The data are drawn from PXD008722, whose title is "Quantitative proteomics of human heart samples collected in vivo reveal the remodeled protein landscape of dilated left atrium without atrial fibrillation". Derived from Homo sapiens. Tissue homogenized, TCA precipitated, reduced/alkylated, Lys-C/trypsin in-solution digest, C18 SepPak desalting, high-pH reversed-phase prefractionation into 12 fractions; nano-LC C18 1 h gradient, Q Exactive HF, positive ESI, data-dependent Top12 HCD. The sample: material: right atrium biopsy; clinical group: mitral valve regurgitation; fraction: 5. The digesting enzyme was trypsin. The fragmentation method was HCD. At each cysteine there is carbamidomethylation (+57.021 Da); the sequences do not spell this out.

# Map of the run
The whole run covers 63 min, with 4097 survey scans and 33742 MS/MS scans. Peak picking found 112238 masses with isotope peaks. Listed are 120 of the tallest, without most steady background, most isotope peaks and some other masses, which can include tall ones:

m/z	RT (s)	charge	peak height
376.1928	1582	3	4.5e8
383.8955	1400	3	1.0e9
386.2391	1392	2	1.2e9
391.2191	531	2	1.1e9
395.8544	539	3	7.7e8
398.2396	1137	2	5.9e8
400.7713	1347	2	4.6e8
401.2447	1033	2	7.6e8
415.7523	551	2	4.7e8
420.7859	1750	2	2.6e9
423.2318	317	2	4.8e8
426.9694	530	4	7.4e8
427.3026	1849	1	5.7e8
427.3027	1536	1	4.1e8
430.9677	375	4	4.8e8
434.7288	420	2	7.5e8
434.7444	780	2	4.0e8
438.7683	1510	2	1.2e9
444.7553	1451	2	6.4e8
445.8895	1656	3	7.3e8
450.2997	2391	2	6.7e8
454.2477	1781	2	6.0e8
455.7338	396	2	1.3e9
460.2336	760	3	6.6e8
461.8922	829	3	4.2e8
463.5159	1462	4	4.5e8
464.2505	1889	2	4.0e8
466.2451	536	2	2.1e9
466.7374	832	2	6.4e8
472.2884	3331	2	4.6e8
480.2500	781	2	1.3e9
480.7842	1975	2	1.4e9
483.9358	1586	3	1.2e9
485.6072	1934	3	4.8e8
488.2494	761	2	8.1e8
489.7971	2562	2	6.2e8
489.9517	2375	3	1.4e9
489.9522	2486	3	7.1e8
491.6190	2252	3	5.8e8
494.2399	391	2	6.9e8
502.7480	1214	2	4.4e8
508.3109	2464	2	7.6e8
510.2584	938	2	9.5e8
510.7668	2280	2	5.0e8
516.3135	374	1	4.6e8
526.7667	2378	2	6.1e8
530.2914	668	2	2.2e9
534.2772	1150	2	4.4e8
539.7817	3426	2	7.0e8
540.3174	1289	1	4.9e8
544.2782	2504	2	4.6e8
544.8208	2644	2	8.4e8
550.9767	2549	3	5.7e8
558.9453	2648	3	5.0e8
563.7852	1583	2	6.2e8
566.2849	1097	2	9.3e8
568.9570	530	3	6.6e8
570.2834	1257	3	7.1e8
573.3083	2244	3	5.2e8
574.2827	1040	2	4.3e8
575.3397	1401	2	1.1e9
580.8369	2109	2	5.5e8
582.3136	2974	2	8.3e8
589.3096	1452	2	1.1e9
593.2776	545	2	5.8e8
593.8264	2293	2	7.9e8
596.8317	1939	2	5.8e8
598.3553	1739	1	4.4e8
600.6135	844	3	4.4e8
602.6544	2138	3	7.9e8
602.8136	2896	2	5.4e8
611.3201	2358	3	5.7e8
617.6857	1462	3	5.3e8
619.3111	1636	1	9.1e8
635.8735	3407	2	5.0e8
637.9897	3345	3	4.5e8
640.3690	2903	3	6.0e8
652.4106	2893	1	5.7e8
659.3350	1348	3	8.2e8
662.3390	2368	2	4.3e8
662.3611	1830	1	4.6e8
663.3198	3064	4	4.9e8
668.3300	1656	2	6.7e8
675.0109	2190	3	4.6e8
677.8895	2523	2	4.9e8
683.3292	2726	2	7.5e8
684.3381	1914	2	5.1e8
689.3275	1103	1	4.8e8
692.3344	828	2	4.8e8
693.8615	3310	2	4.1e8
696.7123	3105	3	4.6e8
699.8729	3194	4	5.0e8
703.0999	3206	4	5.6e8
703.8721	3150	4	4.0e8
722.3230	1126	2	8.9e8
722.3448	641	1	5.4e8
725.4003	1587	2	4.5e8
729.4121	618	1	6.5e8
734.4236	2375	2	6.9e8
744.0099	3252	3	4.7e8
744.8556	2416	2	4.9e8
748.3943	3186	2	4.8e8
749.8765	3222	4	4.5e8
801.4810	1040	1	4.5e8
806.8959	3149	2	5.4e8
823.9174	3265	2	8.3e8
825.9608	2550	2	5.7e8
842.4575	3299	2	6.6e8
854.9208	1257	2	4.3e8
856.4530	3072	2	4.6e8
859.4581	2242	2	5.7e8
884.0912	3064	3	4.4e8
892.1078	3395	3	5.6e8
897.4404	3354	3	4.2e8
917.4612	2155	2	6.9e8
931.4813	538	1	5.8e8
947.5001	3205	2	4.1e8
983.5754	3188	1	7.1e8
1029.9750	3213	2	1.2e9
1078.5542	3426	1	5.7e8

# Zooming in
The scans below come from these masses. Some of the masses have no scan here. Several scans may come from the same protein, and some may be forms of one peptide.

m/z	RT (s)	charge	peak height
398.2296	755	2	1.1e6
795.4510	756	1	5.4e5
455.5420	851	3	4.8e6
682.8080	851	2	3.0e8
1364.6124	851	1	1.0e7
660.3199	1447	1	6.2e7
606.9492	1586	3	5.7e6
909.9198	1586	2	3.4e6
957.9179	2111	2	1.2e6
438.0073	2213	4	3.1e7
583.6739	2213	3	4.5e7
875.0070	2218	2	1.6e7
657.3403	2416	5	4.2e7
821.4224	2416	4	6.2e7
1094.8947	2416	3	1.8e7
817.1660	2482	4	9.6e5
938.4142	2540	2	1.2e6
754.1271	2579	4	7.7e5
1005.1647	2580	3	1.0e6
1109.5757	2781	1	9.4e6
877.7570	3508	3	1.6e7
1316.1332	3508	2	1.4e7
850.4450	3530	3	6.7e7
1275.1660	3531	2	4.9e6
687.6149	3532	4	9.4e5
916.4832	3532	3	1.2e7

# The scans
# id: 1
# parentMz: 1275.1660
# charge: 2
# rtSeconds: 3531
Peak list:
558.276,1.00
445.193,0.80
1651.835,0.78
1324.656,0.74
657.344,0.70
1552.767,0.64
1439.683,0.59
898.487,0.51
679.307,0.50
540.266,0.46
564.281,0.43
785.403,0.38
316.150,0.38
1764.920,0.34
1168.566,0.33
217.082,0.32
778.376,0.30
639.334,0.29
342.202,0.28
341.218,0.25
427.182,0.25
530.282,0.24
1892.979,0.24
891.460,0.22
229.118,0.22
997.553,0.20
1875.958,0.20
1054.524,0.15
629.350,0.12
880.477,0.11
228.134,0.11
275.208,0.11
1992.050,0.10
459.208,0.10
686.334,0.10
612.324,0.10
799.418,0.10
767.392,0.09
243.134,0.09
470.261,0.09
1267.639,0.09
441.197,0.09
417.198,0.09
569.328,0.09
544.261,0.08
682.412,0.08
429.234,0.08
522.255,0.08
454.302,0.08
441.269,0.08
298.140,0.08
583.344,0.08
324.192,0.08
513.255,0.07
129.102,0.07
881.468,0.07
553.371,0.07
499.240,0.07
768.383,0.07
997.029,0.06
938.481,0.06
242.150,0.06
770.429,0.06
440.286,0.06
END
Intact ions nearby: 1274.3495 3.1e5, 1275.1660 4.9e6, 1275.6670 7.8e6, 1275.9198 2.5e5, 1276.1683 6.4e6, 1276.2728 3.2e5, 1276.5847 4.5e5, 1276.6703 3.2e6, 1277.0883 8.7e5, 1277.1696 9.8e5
Proposed peptide: SEVELVQIVIDGVNYLVDCEKK
Confidence: very high
What each peak is: 558.28 is b5 | 445.19 is b4 | 1651.84 is y14 | 1324.66 is y11 | 657.34 is b6 | 1552.77 is y13 | 1439.68 is y12 | 898.49 is b8 | 679.31 is y5 | 540.27 is b5-H2O | 564.28 is y4 | 785.40 is b7 | 316.15 is b3 | 1764.92 is y15 | 1168.57 is y9 | 217.08 is b2 | 778.38 is y6 | 639.33 is b6-H2O | 342.20 is int. VEL | 341.22 is int. LVQ | 427.18 is b4-H2O | 530.28 is a5 | 1892.98 is y16 | 891.46 is y7 | 229.12 is int. EV | 997.55 is b9 | 1875.96 is y16-NH3 | 1054.52 is y8 | 629.35 is a6 | 880.48 is b8-H2O | 228.13 is int. VQ | 275.21 is y2 | 1992.05 is y17 | 767.39 is b7-H2O | 243.13 is int. EL | 470.26 is int. ELVQ | 1267.64 is y10 | 417.20 is a4 | 454.30 is int. LVQI | 441.27 is int. VELV | 298.14 is b3-H2O | 324.19 is int. VEL-H2O | 129.10 is y1-H2O | 881.47 is b8-NH3 | 768.38 is b7-NH3 | 938.48 is y16-NH3++ | 242.15 is int. QI | 440.29 is int. VQIV

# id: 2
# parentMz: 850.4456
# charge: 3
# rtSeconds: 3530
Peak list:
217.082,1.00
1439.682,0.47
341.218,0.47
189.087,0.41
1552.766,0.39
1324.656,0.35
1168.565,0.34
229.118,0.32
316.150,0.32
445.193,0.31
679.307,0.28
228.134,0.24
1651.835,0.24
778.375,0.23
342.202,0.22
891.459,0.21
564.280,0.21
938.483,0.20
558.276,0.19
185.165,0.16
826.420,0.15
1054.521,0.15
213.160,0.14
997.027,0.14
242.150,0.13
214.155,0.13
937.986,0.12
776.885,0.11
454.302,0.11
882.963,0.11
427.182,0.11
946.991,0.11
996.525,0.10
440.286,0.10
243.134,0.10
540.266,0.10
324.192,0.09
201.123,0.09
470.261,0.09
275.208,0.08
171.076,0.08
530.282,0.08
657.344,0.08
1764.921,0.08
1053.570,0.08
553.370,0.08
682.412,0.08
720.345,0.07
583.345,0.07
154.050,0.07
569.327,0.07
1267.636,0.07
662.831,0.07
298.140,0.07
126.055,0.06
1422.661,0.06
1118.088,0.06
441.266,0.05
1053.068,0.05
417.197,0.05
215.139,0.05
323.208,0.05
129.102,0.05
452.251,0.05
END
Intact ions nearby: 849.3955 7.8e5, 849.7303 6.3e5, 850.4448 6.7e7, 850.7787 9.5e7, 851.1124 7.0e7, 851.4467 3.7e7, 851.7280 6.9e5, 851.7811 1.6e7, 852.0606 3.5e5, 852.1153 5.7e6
The same neutral mass as scan 1, at another charge and at about the same time. The peaks in common include scan 1's y8, y9, y10, y11, y12, y13, y14 and y15.
Proposed peptide: SEVELVQIVIDGVNYLVDCEKK
Confidence: very high
What each peak is: 217.08 is b2 | 1439.68 is y12 | 341.22 is int. LVQ | 189.09 is a2 | 1552.77 is y13 | 1324.66 is y11 | 1168.57 is y9 | 229.12 is int. EV | 316.15 is b3 | 445.19 is b4 | 679.31 is y5 | 228.13 is int. VQ | 1651.84 is y14 | 778.38 is y6 | 342.20 is int. VEL | 891.46 is y7 | 564.28 is y4 | 938.48 is y16-NH3++ | 558.28 is b5 | 185.17 is int. LV-CO | 826.42 is y14++ | 1054.52 is y8 | 213.16 is int. LV | 997.03 is y17++ M+1 | 242.15 is int. QI | 214.16 is int. QI-CO | 937.99 is y16-H2O++ | 776.89 is y13++ | 454.30 is int. LVQI | 882.96 is y15++ | 427.18 is b4-H2O | 946.99 is y16++ | 996.53 is y17++ | 440.29 is int. VQIV | 243.13 is int. EL | 540.27 is b5-H2O | 324.19 is int. VEL-H2O | 201.12 is int. EV-CO | 470.26 is int. ELVQ | 275.21 is y2 | 530.28 is a5 | 657.34 is b6 | 1764.92 is y15 | 1053.57 is y18++ M+1 | 720.35 is y12++ | 1267.64 is y10 | 662.83 is y11++ | 298.14 is b3-H2O | 1422.66 is y12-NH3 | 1053.07 is y18++ | 417.20 is a4 | 215.14 is int. EL-CO | 129.10 is y1-H2O

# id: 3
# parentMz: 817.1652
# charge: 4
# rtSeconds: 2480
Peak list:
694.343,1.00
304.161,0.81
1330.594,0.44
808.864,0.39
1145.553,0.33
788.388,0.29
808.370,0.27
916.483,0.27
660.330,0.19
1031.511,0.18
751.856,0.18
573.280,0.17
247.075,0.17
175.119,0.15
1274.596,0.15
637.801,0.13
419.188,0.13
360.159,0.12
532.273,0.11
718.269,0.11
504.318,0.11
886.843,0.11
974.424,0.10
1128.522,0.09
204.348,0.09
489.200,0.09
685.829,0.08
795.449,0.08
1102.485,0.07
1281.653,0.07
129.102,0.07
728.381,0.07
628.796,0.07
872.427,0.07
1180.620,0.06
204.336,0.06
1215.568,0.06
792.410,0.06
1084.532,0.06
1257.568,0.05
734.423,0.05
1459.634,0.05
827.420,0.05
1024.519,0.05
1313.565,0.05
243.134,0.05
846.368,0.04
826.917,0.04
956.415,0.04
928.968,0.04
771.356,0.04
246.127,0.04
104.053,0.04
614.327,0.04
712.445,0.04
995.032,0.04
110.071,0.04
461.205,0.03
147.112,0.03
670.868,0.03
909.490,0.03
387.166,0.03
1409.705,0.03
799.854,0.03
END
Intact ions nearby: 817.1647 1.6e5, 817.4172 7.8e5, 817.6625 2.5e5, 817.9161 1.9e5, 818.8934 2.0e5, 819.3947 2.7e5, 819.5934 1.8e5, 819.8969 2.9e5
Proposed peptide: LRNKVTPN(-nh3)GYTLDQCIQTGVDNPGHPFIK
Confidence: very low
What each peak is: 504.32 is y4 | 795.45 is y7 | 1281.65 is y12 | 129.10 is y1-H2O | 728.38 is b13++ | 872.43 is b15++ | 1180.62 is y11 | 792.41 is b14++ | 1024.52 is y9 | 928.97 is b16++ | 614.33 is b11++ | 712.45 is b6 | 110.07 is Imm-H | 147.11 is y1 | 670.87 is b12++ | 909.49 is y8 | 1409.71 is y13

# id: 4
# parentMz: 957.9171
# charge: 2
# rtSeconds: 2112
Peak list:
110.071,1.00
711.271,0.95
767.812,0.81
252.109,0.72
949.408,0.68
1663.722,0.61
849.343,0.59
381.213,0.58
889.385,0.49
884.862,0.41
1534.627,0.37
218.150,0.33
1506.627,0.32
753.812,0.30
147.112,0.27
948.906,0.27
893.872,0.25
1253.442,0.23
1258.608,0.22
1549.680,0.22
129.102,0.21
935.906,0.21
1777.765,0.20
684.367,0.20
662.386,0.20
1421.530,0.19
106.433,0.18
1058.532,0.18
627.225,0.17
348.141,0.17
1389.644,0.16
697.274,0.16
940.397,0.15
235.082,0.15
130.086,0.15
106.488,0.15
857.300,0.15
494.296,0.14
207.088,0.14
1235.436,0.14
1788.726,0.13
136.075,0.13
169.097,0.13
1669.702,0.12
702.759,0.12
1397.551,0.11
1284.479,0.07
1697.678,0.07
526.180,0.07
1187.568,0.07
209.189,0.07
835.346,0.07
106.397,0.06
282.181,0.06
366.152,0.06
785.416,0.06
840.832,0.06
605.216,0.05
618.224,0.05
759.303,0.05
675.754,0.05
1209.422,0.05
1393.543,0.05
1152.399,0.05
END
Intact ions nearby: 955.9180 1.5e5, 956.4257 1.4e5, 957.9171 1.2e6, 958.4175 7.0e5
Proposed peptide: not identified

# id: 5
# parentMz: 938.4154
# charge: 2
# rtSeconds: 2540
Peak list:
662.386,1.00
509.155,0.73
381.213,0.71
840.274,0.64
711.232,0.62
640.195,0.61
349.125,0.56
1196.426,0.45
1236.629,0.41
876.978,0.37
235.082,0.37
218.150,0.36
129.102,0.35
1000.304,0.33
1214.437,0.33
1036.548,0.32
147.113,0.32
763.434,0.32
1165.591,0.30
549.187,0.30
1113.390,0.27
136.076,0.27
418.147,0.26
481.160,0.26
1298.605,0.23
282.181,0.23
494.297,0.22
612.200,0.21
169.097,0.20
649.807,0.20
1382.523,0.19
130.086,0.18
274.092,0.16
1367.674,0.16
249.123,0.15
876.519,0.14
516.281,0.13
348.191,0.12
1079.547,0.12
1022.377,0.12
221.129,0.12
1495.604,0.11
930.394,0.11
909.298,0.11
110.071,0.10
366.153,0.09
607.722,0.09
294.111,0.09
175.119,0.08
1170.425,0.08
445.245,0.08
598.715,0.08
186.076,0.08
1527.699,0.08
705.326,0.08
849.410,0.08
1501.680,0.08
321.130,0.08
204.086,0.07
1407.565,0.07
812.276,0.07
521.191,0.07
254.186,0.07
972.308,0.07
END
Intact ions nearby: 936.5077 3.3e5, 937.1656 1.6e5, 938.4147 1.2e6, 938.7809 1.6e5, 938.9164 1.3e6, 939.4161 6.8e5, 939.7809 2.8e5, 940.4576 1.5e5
Proposed peptide: HN(-nh3)NCMAECLTPAIYAK
Confidence: moderate
What each peak is: 662.39 is y6 | 509.16 is b4 | 381.21 is y3 | 840.27 is b7 | 711.23 is b6 | 640.20 is b5 | 349.13 is b3 | 1196.43 is b10-H2O | 1236.63 is y11 | 235.08 is b2 | 218.15 is y2 | 129.10 is y1-H2O | 1000.30 is b8 | 1214.44 is b10 | 1036.55 is y9 | 147.11 is y1 | 763.43 is y7 | 1165.59 is y10 | 1113.39 is b9 | 136.08 is Imm-Y | 481.16 is a4 | 282.18 is int. PAI | 494.30 is y4 | 612.20 is a5 | 169.10 is int. PA | 1382.52 is b12 | 130.09 is y1-NH3 | 1367.67 is y12 | 876.52 is y8 | 516.28 is int. PAIYA | 348.19 is int. AIY | 1495.60 is b13 | 110.07 is Imm-H | 607.72 is b10++ | 445.25 is int. PAIY | 598.72 is b10-H2O++ | 1527.70 is y13 | 321.13 is a3 | 812.28 is a7 | 972.31 is a8

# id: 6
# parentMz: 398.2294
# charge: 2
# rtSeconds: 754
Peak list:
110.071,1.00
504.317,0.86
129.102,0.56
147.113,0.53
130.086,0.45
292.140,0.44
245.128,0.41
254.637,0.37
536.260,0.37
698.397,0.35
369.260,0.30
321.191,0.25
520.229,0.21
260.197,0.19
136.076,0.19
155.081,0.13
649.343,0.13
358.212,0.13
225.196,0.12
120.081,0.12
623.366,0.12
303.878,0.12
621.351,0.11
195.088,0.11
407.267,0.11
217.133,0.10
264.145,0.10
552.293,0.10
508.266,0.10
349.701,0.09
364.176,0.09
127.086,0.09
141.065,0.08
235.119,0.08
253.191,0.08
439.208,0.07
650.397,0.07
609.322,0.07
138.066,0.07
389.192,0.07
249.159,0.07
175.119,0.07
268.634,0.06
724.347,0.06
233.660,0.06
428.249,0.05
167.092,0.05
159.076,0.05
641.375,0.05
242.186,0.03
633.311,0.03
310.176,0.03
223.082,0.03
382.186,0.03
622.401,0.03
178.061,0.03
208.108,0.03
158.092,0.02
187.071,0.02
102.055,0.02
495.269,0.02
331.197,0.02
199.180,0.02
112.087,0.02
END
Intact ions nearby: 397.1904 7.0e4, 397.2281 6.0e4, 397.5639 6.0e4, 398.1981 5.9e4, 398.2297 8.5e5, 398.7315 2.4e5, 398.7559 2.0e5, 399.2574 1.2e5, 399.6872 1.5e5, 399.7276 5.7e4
Proposed peptide: PGHPFIK
Confidence: very high
What each peak is: 110.07 is Imm-H | 504.32 is y4 | 129.10 is y1-H2O | 147.11 is y1 | 130.09 is y1-NH3 | 292.14 is b3 | 245.13 is int. PF | 536.26 is b5 | 698.40 is y6 | 321.19 is y5++ | 260.20 is y2 | 155.08 is b2 | 649.34 is b6 | 358.21 is int. PFI | 120.08 is Imm-F | 621.35 is a6 | 195.09 is int. GH | 407.27 is y3 | 217.13 is int. PF-CO | 264.15 is a3 | 508.27 is a5 | 349.70 is y6++ | 127.09 is a2 | 235.12 is int. HP | 439.21 is int. GHPF | 389.19 is b4 | 268.63 is b5++ | 167.09 is int. GH-CO | 641.38 is y5 | 242.19 is y2-H2O | 382.19 is int. HPF | 495.27 is int. HPFI

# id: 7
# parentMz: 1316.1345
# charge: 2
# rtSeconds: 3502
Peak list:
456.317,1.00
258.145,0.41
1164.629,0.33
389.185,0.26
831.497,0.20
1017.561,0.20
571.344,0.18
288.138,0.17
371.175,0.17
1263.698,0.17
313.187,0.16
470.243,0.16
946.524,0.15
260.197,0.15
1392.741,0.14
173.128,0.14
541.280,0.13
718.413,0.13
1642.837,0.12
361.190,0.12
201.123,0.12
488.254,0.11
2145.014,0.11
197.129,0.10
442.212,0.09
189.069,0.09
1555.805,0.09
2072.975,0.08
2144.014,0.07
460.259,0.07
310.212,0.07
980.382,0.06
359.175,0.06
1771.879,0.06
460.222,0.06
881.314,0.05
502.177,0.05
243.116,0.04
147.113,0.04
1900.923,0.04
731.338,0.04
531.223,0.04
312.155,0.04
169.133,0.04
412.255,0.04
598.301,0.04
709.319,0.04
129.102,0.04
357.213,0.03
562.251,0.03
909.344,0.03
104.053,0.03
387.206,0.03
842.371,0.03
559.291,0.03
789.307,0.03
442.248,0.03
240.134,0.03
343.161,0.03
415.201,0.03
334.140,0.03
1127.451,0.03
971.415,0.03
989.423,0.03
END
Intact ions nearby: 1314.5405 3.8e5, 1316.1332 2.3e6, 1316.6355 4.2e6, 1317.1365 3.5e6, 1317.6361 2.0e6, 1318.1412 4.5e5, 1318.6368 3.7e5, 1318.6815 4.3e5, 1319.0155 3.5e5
Proposed peptide: TVGMVAGDEESYEVFADLFDPVIK
Confidence: very high
What each peak is: 456.32 is y4 | 258.15 is b3 | 1164.63 is y10 | 389.19 is b4 | 831.50 is y7 | 1017.56 is y9 | 571.34 is y5 | 288.14 is int. VGM | 371.18 is b4-H2O | 1263.70 is y11 | 470.24 is b5-H2O | 946.52 is y8 | 260.20 is y2 | 1392.74 is y12 | 173.13 is a2 | 541.28 is b6-H2O | 718.41 is y6 | 1642.84 is y14 | 361.19 is a4 | 201.12 is b2 | 488.25 is b5 | 2145.01 is y19 M+1 | 197.13 is int. PV | 189.07 is int. GM | 1555.81 is y13 | 2072.98 is y18 | 2144.01 is y19 | 460.26 is a5 | 310.21 is int. PVI | 359.18 is int. GMVA | 1771.88 is y15 | 147.11 is y1 | 1900.92 is y16 | 731.34 is b8 | 312.16 is int. DPV | 169.13 is int. PV-CO | 598.30 is b7-H2O | 129.10 is y1-H2O | 104.05 is Imm-M | 387.21 is int. VGMV | 842.37 is b9-H2O | 559.29 is b6 | 240.13 is b3-H2O | 343.16 is int. VAGD | 334.14 is int. FAD | 971.42 is b10-H2O | 989.42 is b10

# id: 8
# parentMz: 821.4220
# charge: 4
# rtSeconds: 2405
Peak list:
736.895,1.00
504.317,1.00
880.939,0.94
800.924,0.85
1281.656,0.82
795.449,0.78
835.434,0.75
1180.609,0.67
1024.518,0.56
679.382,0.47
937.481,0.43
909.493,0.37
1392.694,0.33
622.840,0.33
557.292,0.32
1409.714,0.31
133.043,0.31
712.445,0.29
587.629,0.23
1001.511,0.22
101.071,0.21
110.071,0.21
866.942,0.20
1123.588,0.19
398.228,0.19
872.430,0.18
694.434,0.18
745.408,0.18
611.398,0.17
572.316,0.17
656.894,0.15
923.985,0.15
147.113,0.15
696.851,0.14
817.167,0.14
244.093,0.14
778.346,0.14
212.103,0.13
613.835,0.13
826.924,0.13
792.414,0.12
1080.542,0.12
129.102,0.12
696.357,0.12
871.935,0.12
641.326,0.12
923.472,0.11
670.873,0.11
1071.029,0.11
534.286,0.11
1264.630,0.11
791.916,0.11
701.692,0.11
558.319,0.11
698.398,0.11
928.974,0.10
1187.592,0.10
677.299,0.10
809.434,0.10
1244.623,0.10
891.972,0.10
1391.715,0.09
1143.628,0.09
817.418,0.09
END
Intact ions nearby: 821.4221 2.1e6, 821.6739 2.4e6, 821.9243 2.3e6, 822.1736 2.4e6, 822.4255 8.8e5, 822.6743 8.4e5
Compared with scan 6, the neutral mass is about 2487.21 Da heavier. Recurring here: scan 6's y1, y4 and y6.
Proposed peptide: LRNKVTPNGYTLDQCIQTGVDNPGHPFIK
Confidence: very high
What each peak is: 736.90 is b13++ | 504.32 is y4 | 880.94 is b15++ | 800.92 is b14++ | 1281.66 is y12 | 795.45 is y7 | 1180.61 is y11 | 1024.52 is y9 | 679.38 is b12++ | 937.48 is b16++ | 909.49 is y8 | 1392.69 is y13-NH3 | 622.84 is b11++ | 1409.71 is y13 | 133.04 is Imm-C(cam) | 712.45 is b6 | 587.63 is b15+++ | 1001.51 is b17++ | 101.07 is Imm-Q | 110.07 is Imm-H | 1123.59 is y10 | 398.23 is y7++ | 872.43 is b15-NH3++ | 694.43 is b6-H2O | 611.40 is b5 | 572.32 is b10++ | 147.11 is y1 | 696.85 is y13-NH3++ | 817.17 is precursor-NH3++++ | 244.09 is int. DQ | 212.10 is int. PN | 613.84 is b11-H2O++ | 792.41 is b14-NH3++ | 1080.54 is b19++ | 129.10 is y1-H2O | 696.36 is y13-H2O++ | 871.94 is b15-H2O++ | 641.33 is y12++ | 670.87 is b12-NH3++ | 534.29 is b14+++ | 1264.63 is y12-NH3 | 791.92 is b14-H2O++ | 701.69 is b18+++ | 698.40 is y6 | 928.97 is b16-NH3++ | 1187.59 is b21++ | 1244.62 is b22++ | 1391.72 is y13-H2O | 1143.63 is b10 | 817.42 is precursor-NH3++++ M+1

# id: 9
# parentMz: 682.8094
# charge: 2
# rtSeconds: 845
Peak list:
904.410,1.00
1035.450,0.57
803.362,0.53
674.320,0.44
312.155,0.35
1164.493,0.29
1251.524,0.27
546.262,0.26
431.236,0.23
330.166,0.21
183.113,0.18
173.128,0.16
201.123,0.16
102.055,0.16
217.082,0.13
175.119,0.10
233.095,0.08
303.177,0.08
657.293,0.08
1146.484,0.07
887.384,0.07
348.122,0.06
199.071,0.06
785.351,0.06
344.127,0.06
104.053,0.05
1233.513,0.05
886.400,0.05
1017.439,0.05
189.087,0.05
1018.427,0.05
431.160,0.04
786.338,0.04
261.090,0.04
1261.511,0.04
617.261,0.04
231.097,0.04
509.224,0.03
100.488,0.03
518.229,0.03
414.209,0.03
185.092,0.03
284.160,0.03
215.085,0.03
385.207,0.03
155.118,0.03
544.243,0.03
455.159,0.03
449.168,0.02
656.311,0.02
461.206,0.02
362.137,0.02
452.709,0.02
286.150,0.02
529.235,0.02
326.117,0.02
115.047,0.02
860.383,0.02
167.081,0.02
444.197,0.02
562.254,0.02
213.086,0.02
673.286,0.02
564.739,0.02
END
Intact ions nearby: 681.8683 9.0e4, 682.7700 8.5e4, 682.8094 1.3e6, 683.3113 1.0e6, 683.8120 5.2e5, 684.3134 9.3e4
Proposed peptide: LSEMTEQDQQR
Confidence: very high
What each peak is: 904.41 is y7 | 1035.45 is y8 | 803.36 is y6 | 674.32 is y5 | 312.16 is b3-H2O | 1164.49 is y9 | 1251.52 is y10 | 546.26 is y4 | 431.24 is y3 | 330.17 is b3 | 183.11 is b2-H2O | 173.13 is a2 | 201.12 is b2 | 102.06 is Imm-E | 217.08 is int. SE | 175.12 is y1 | 233.10 is int. MT | 303.18 is y2 | 657.29 is y5-NH3 | 1146.48 is y9-H2O | 887.38 is y7-NH3 | 348.12 is int. SEM | 199.07 is int. SE-H2O | 785.35 is y6-H2O | 344.13 is int. EMT-H2O | 104.05 is Imm-M | 1233.51 is y10-H2O | 886.40 is y7-H2O | 1017.44 is y8-H2O | 189.09 is int. SE-CO | 1018.43 is y8-NH3 | 786.34 is y6-NH3 | 261.09 is int. EM | 617.26 is y10-H2O++ | 231.10 is int. TE | 509.22 is y8-H2O++ | 518.23 is y8++ | 414.21 is y3-NH3 | 215.09 is int. MT-H2O | 544.24 is b5-H2O | 449.17 is int. SEMT | 656.31 is y5-H2O | 461.21 is b4 | 362.14 is int. EMT | 452.71 is y7++ | 286.15 is y2-NH3 | 529.24 is y4-NH3 | 444.20 is y7-NH3++ | 562.25 is b5 | 213.09 is int. TE-H2O | 673.29 is b6-H2O

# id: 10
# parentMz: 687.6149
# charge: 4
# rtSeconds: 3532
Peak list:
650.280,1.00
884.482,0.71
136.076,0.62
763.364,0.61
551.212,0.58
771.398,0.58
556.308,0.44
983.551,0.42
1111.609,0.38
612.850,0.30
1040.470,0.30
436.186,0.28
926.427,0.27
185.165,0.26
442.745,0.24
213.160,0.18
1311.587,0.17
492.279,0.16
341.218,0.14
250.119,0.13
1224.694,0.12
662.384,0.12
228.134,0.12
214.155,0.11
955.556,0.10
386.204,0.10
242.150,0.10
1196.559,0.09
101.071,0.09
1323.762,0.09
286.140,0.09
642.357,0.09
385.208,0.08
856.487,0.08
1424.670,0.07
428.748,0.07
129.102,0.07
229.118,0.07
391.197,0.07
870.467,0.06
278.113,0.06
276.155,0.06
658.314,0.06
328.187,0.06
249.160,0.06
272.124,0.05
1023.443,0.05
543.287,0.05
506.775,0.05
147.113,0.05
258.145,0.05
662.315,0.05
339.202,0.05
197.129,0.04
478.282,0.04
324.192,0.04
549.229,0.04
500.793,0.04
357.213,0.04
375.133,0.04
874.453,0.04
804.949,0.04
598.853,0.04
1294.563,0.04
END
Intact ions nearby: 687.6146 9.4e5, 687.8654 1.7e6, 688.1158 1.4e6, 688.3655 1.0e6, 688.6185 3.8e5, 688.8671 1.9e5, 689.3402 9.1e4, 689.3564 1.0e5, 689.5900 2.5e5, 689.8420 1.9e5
Proposed peptide: IGRSEVELVQIVIDGVNYLVDCEK
Confidence: very high
What each peak is: 650.28 is y5 | 884.48 is b8 | 136.08 is Imm-Y | 763.36 is y6 | 551.21 is y4 | 771.40 is b7 | 556.31 is b10++ | 983.55 is b9 | 1111.61 is b10 | 612.85 is b11++ | 1040.47 is y8 | 436.19 is y3 | 926.43 is y7 | 185.17 is int. LV-CO | 442.75 is b8++ | 213.16 is int. LV | 1311.59 is y11 | 492.28 is b9++ | 341.22 is int. LVQ | 250.12 is int. NY-CO | 1224.69 is b11 | 662.38 is b12++ | 228.13 is int. VQ | 214.16 is int. QI-CO | 955.56 is a9 | 386.20 is b7++ | 242.15 is int. QI | 1196.56 is y10 | 101.07 is Imm-Q | 1323.76 is b12 | 286.14 is int. IDG | 642.36 is b6 | 385.21 is int. VIDG | 856.49 is a8 | 1424.67 is y12 | 129.10 is y1-H2O | 229.12 is int. EV | 391.20 is int. NYL | 278.11 is int. NY | 276.16 is y2 | 328.19 is int. VID | 272.12 is int. DGV | 1023.44 is y8-NH3 | 543.29 is b5 | 147.11 is y1 | 258.15 is y2-H2O | 375.13 is int. VDC | 804.95 is b15++ | 1294.56 is y11-NH3

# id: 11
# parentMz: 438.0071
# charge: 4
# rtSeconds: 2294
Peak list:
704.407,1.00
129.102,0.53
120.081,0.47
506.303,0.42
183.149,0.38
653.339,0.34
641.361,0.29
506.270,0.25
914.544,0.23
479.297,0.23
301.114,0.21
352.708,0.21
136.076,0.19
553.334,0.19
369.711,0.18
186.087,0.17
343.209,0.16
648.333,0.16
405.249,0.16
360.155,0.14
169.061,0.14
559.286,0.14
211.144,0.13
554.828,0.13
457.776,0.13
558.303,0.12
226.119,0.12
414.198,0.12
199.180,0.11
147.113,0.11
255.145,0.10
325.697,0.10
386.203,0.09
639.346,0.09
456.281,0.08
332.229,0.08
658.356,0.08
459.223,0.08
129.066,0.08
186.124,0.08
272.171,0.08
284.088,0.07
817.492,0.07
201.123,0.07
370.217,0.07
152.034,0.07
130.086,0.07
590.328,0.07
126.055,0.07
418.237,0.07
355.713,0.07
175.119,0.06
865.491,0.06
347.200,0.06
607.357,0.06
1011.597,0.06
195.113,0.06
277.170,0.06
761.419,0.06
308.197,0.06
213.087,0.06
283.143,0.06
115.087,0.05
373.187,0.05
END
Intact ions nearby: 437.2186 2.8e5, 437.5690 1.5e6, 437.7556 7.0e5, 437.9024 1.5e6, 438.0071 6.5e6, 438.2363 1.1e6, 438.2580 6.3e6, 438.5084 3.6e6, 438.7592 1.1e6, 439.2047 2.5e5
Proposed peptide: GQDIKVPPPLPQFGKK
Confidence: very high
What each peak is: 704.41 is y6 | 129.10 is y1-H2O | 120.08 is Imm-F | 506.30 is y9++ | 183.15 is int. PL-CO | 641.36 is b6 | 914.54 is y8 | 479.30 is y4 | 301.11 is b3 | 352.71 is y6++ | 369.71 is b7++ | 186.09 is b2 | 405.25 is int. PPPL | 169.06 is b2-NH3 | 211.14 is int. PL | 554.83 is y10++ | 457.78 is y8++ | 558.30 is int. PQFGK | 226.12 is int. PQ | 414.20 is b4 | 147.11 is y1 | 386.20 is a4 | 456.28 is int. DIKV | 332.23 is y3 | 186.12 is int. GK | 284.09 is b3-NH3 | 817.49 is y7 | 370.22 is y10+++ | 130.09 is y1-NH3 | 590.33 is y5-NH3 | 418.24 is b8++ | 607.36 is y5 | 1011.60 is y9 | 195.11 is int. PP | 308.20 is int. PPL | 373.19 is int. PQF
Probably mixed in: KAPDFVFYAPR, charge 3, m/z 437.57; its peaks: 175.12 is y1 | 272.17 is y2 | 343.21 is y3 | 506.27 is y4 | 559.29 is b5 | 653.34 is y5 | 658.36 is b6

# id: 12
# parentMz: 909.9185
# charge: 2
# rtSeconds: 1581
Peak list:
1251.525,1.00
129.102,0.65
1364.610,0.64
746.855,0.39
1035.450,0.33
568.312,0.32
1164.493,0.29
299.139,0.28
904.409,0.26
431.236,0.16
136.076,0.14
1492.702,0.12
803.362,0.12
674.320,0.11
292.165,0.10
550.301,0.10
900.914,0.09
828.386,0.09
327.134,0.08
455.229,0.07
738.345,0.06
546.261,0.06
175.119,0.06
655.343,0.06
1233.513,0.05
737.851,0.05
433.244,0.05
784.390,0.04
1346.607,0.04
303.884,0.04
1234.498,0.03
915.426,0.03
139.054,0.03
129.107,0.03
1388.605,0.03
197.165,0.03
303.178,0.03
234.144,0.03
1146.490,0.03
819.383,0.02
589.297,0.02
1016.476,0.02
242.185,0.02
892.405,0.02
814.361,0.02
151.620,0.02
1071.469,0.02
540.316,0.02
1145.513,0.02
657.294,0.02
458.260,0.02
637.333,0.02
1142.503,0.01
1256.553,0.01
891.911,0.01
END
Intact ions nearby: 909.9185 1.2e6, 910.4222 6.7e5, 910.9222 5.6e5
Against scan 9, the neutral mass is about 454.22 Da heavier. Recurring here: that scan's y3, y4, y5, y6, y7, y8, y9 and y10. Moved by the same mass: scan 9's b2 to 655.34 (b5 here), b3 to 784.39 (b6 here), b4 to 915.43 (b7 here), b5 to 1016.48 (b8 here).
Proposed peptide: YYKLSEMTEQDQQR
Confidence: very high
What each peak is: 1251.53 is y10 | 1364.61 is y11 | 746.86 is y12++ | 1035.45 is y8 | 568.31 is b4 | 1164.49 is y9 | 299.14 is a2 | 904.41 is y7 | 431.24 is y3 | 136.08 is Imm-Y | 1492.70 is y12 | 803.36 is y6 | 674.32 is y5 | 292.17 is int. YK | 550.30 is b4-H2O | 900.91 is precursor-H2O++ | 828.39 is y13++ | 327.13 is b2 | 455.23 is b3 | 738.35 is y12-NH3++ | 546.26 is y4 | 175.12 is y1 | 655.34 is b5 | 1233.51 is y10-H2O | 737.85 is y12-H2O++ | 784.39 is b6 | 1346.61 is y11-H2O | 1234.50 is y10-NH3 | 915.43 is b7 | 1388.61 is b11 | 303.18 is y2 | 1146.49 is y9-H2O | 819.38 is y13-H2O++ | 1016.48 is b8 | 242.19 is int. KL | 540.32 is a4 | 1145.51 is b9 | 657.29 is y5-NH3 | 458.26 is int. KLSE | 637.33 is b5-H2O | 1256.55 is b10-NH3

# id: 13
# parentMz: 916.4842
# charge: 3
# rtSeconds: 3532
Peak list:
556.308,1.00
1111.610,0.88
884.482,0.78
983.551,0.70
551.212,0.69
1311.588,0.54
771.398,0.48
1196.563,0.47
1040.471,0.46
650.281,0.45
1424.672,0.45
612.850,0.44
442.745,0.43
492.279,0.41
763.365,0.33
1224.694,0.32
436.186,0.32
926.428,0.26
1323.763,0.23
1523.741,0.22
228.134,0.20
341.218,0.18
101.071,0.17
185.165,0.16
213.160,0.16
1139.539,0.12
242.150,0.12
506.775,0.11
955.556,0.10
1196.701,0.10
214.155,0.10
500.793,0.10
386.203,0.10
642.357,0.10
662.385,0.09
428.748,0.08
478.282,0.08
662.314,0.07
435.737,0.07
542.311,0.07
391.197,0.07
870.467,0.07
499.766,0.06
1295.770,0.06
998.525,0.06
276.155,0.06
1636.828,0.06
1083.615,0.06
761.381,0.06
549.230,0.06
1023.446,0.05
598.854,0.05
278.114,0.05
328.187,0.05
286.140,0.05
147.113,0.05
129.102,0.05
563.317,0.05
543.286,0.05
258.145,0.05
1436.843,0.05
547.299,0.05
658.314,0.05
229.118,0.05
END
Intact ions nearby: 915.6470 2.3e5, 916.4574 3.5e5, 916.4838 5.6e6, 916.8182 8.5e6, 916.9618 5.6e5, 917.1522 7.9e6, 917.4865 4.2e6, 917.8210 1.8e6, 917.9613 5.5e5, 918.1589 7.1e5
The same neutral mass as scan 10, at another charge and at about the same time. Recurring here: scan 10's y4, y5, y6, y7, y8, y10, y11 and y12.
Proposed peptide: IGRSEVELVQIVIDGVNYLVDCEK
Confidence: very high
What each peak is: 556.31 is b10++ | 1111.61 is b10 | 884.48 is b8 | 983.55 is b9 | 551.21 is y4 | 1311.59 is y11 | 771.40 is b7 | 1196.56 is y10 | 1040.47 is y8 | 650.28 is y5 | 1424.67 is y12 | 612.85 is b11++ | 442.75 is b8++ | 492.28 is b9++ | 763.37 is y6 | 1224.69 is b11 | 436.19 is y3 | 926.43 is y7 | 1323.76 is b12 | 1523.74 is y13 | 228.13 is int. VQ | 341.22 is int. LVQ | 101.07 is Imm-Q | 185.17 is int. LV-CO | 213.16 is int. LV | 1139.54 is y9 | 242.15 is int. QI | 955.56 is a9 | 1196.70 is a11 | 214.16 is int. QI-CO | 386.20 is b7++ | 642.36 is b6 | 662.39 is b12++ | 391.20 is int. NYL | 1295.77 is a12 | 276.16 is y2 | 1636.83 is y14 | 1083.62 is a10 | 1023.45 is y8-NH3 | 278.11 is int. NY | 328.19 is int. VID | 286.14 is int. IDG | 147.11 is y1 | 129.10 is y1-H2O | 543.29 is b5 | 258.15 is y2-H2O | 1436.84 is b13 | 547.30 is b10-H2O++ | 229.12 is int. EV

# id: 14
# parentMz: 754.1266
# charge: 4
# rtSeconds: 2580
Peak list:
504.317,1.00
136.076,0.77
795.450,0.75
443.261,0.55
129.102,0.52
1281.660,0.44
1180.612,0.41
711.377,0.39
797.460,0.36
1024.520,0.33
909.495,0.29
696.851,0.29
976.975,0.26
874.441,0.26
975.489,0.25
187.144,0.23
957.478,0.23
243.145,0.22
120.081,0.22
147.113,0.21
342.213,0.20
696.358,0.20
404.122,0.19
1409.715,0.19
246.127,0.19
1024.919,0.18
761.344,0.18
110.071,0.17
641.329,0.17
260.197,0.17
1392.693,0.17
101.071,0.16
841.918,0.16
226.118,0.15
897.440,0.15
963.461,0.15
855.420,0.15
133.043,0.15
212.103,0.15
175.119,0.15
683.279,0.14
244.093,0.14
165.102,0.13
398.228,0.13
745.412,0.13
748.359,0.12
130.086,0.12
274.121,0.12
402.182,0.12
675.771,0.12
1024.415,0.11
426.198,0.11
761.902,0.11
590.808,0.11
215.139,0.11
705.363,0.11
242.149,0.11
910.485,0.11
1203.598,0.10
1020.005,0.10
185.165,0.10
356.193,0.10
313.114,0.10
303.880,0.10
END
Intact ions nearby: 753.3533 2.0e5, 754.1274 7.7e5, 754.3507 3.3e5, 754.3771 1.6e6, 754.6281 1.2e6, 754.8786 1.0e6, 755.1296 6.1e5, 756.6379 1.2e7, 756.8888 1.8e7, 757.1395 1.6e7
Against scan 8, this peptide measures about 269.18 Da lighter. Shared peaks include that scan's y7, y7++, y8, y9, y11, y12, y12++ and y13. Moved by the same mass: that scan's b5 to 342.21 (b3 here), b6 to 443.26 (b4 here), b10 to 874.44 (b8 here).
Proposed peptide: NKVTPNGYTLDQCIQTGVDNPGHPFIK
Confidence: very high
What each peak is: 504.32 is y4 | 136.08 is Imm-Y | 795.45 is y7 | 443.26 is b4 | 129.10 is y1-H2O | 1281.66 is y12 | 1180.61 is y11 | 711.38 is b7 | 1024.52 is y9 | 909.50 is y8 | 696.85 is y13-NH3++ | 874.44 is b8 | 975.49 is b9 | 187.14 is int. TL-CO | 957.48 is b9-H2O | 243.15 is b2 | 120.08 is Imm-F | 147.11 is y1 | 342.21 is b3 | 696.36 is y13-H2O++ | 404.12 is int. DQC | 1409.72 is y13 | 246.13 is int. CI-CO | 110.07 is Imm-H | 641.33 is y12++ | 260.20 is y2 | 1392.69 is y13-NH3 | 101.07 is Imm-Q | 841.92 is y15++ | 226.12 is b2-NH3 | 897.44 is y16-NH3++ | 963.46 is y17++ | 133.04 is Imm-C(cam) | 212.10 is int. PN | 244.09 is int. DQ | 398.23 is y7++ | 130.09 is y1-NH3 | 274.12 is int. CI | 402.18 is int. QCI | 426.20 is int. VDNP | 761.90 is y14++ | 590.81 is y11++ | 215.14 is int. TL | 705.36 is y13++ | 242.15 is int. IQ | 1203.60 is b11 | 1020.01 is y18++ | 356.19 is b7++

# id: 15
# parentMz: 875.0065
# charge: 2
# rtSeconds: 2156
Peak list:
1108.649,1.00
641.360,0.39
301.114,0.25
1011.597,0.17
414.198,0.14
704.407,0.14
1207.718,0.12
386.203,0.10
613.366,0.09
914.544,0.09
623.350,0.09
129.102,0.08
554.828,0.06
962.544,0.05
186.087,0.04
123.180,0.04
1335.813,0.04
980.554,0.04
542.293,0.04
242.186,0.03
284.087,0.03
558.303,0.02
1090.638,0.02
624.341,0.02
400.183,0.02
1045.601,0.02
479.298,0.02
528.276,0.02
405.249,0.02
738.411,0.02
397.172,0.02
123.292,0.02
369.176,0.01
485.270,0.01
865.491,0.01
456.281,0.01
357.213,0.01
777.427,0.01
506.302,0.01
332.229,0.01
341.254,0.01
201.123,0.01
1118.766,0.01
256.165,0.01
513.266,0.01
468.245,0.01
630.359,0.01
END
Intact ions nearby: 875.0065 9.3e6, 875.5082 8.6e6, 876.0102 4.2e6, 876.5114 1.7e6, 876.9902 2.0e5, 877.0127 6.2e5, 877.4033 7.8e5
The same neutral mass as scan 11, in a different charge state, but 2 min earlier. Recurring here: scan 11's b6, y3, y4, y6, y8, y9, y9++ and y10++.
Proposed peptide: GQDIKVPPPLPQFGKK
Confidence: very high
What each peak is: 1108.65 is y10 | 641.36 is b6 | 301.11 is b3 | 1011.60 is y9 | 414.20 is b4 | 704.41 is y6 | 1207.72 is y11 | 386.20 is a4 | 613.37 is a6 | 914.54 is y8 | 623.35 is b6-H2O | 129.10 is y1-H2O | 554.83 is y10++ | 186.09 is b2 | 1335.81 is y12 | 542.29 is b5 | 242.19 is int. IK | 284.09 is b3-NH3 | 558.30 is int. PQFGK | 1045.60 is b10 | 479.30 is y4 | 405.25 is int. PPPL | 738.41 is b7 | 397.17 is b4-NH3 | 485.27 is int. QDIK | 456.28 is int. DIKV | 357.21 is int. DIK | 506.30 is y9++ | 332.23 is y3 | 341.25 is int. IKV | 630.36 is int. PPPLPQ

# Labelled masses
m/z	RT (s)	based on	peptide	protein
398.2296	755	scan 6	PGHPFIK	CKMT2 (or a close relative)
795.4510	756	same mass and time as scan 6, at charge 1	PGHPFIK	CKMT2 (or a close relative)
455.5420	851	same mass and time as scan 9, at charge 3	LSEMTEQDQQR	CKMT2
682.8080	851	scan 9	LSEMTEQDQQR	CKMT2
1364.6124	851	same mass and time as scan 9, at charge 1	LSEMTEQDQQR	CKMT2
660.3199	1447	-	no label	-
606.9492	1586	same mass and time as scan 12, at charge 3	YYKLSEMTEQDQQR	CKMT2
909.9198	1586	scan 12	YYKLSEMTEQDQQR	CKMT2
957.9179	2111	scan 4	no label	-
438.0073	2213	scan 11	GQDIKVPPPLPQFGKK	CKMT2
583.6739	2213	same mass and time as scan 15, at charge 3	GQDIKVPPPLPQFGKK	CKMT2
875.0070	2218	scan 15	GQDIKVPPPLPQFGKK	CKMT2
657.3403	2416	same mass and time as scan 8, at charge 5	LRNKVTPNGYTLDQCIQTGVDNPGHPFIK	CKMT2
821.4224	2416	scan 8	LRNKVTPNGYTLDQCIQTGVDNPGHPFIK	CKMT2
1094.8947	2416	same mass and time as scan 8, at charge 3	LRNKVTPNGYTLDQCIQTGVDNPGHPFIK	CKMT2
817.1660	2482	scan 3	LRNKVTPN(-nh3)GYTLDQCIQTGVDNPGHPFIK (only a guess)	CKMT2, if the peptide is right
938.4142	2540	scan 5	HN(-nh3)NCMAECLTPAIYAK (uncertain)	CKMT2, if the peptide is right
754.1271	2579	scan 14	NKVTPNGYTLDQCIQTGVDNPGHPFIK	CKMT2
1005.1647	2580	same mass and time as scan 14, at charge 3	NKVTPNGYTLDQCIQTGVDNPGHPFIK	CKMT2
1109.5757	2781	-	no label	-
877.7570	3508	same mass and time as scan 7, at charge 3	TVGMVAGDEESYEVFADLFDPVIK	CKMT2
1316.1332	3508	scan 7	TVGMVAGDEESYEVFADLFDPVIK	CKMT2
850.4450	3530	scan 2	SEVELVQIVIDGVNYLVDCEKK	CKMT2
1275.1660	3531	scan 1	SEVELVQIVIDGVNYLVDCEKK	CKMT2
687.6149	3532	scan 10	IGRSEVELVQIVIDGVNYLVDCEK	CKMT2
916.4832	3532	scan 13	IGRSEVELVQIVIDGVNYLVDCEK	CKMT2

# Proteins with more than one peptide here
- Scans 1, 2, 6, 7, 8, 9, 10, 11, 12, 13, 14 and 15: 9 peptides of Creatine kinase S-type, mitochondrial (CKMT2, P17540). These scans cover residues 76-128, 207-220, 376-400 and 404-419 of its 419 residues. 1 of the peptides could also come from a close relative. Scans 3 and 5 may belong here too.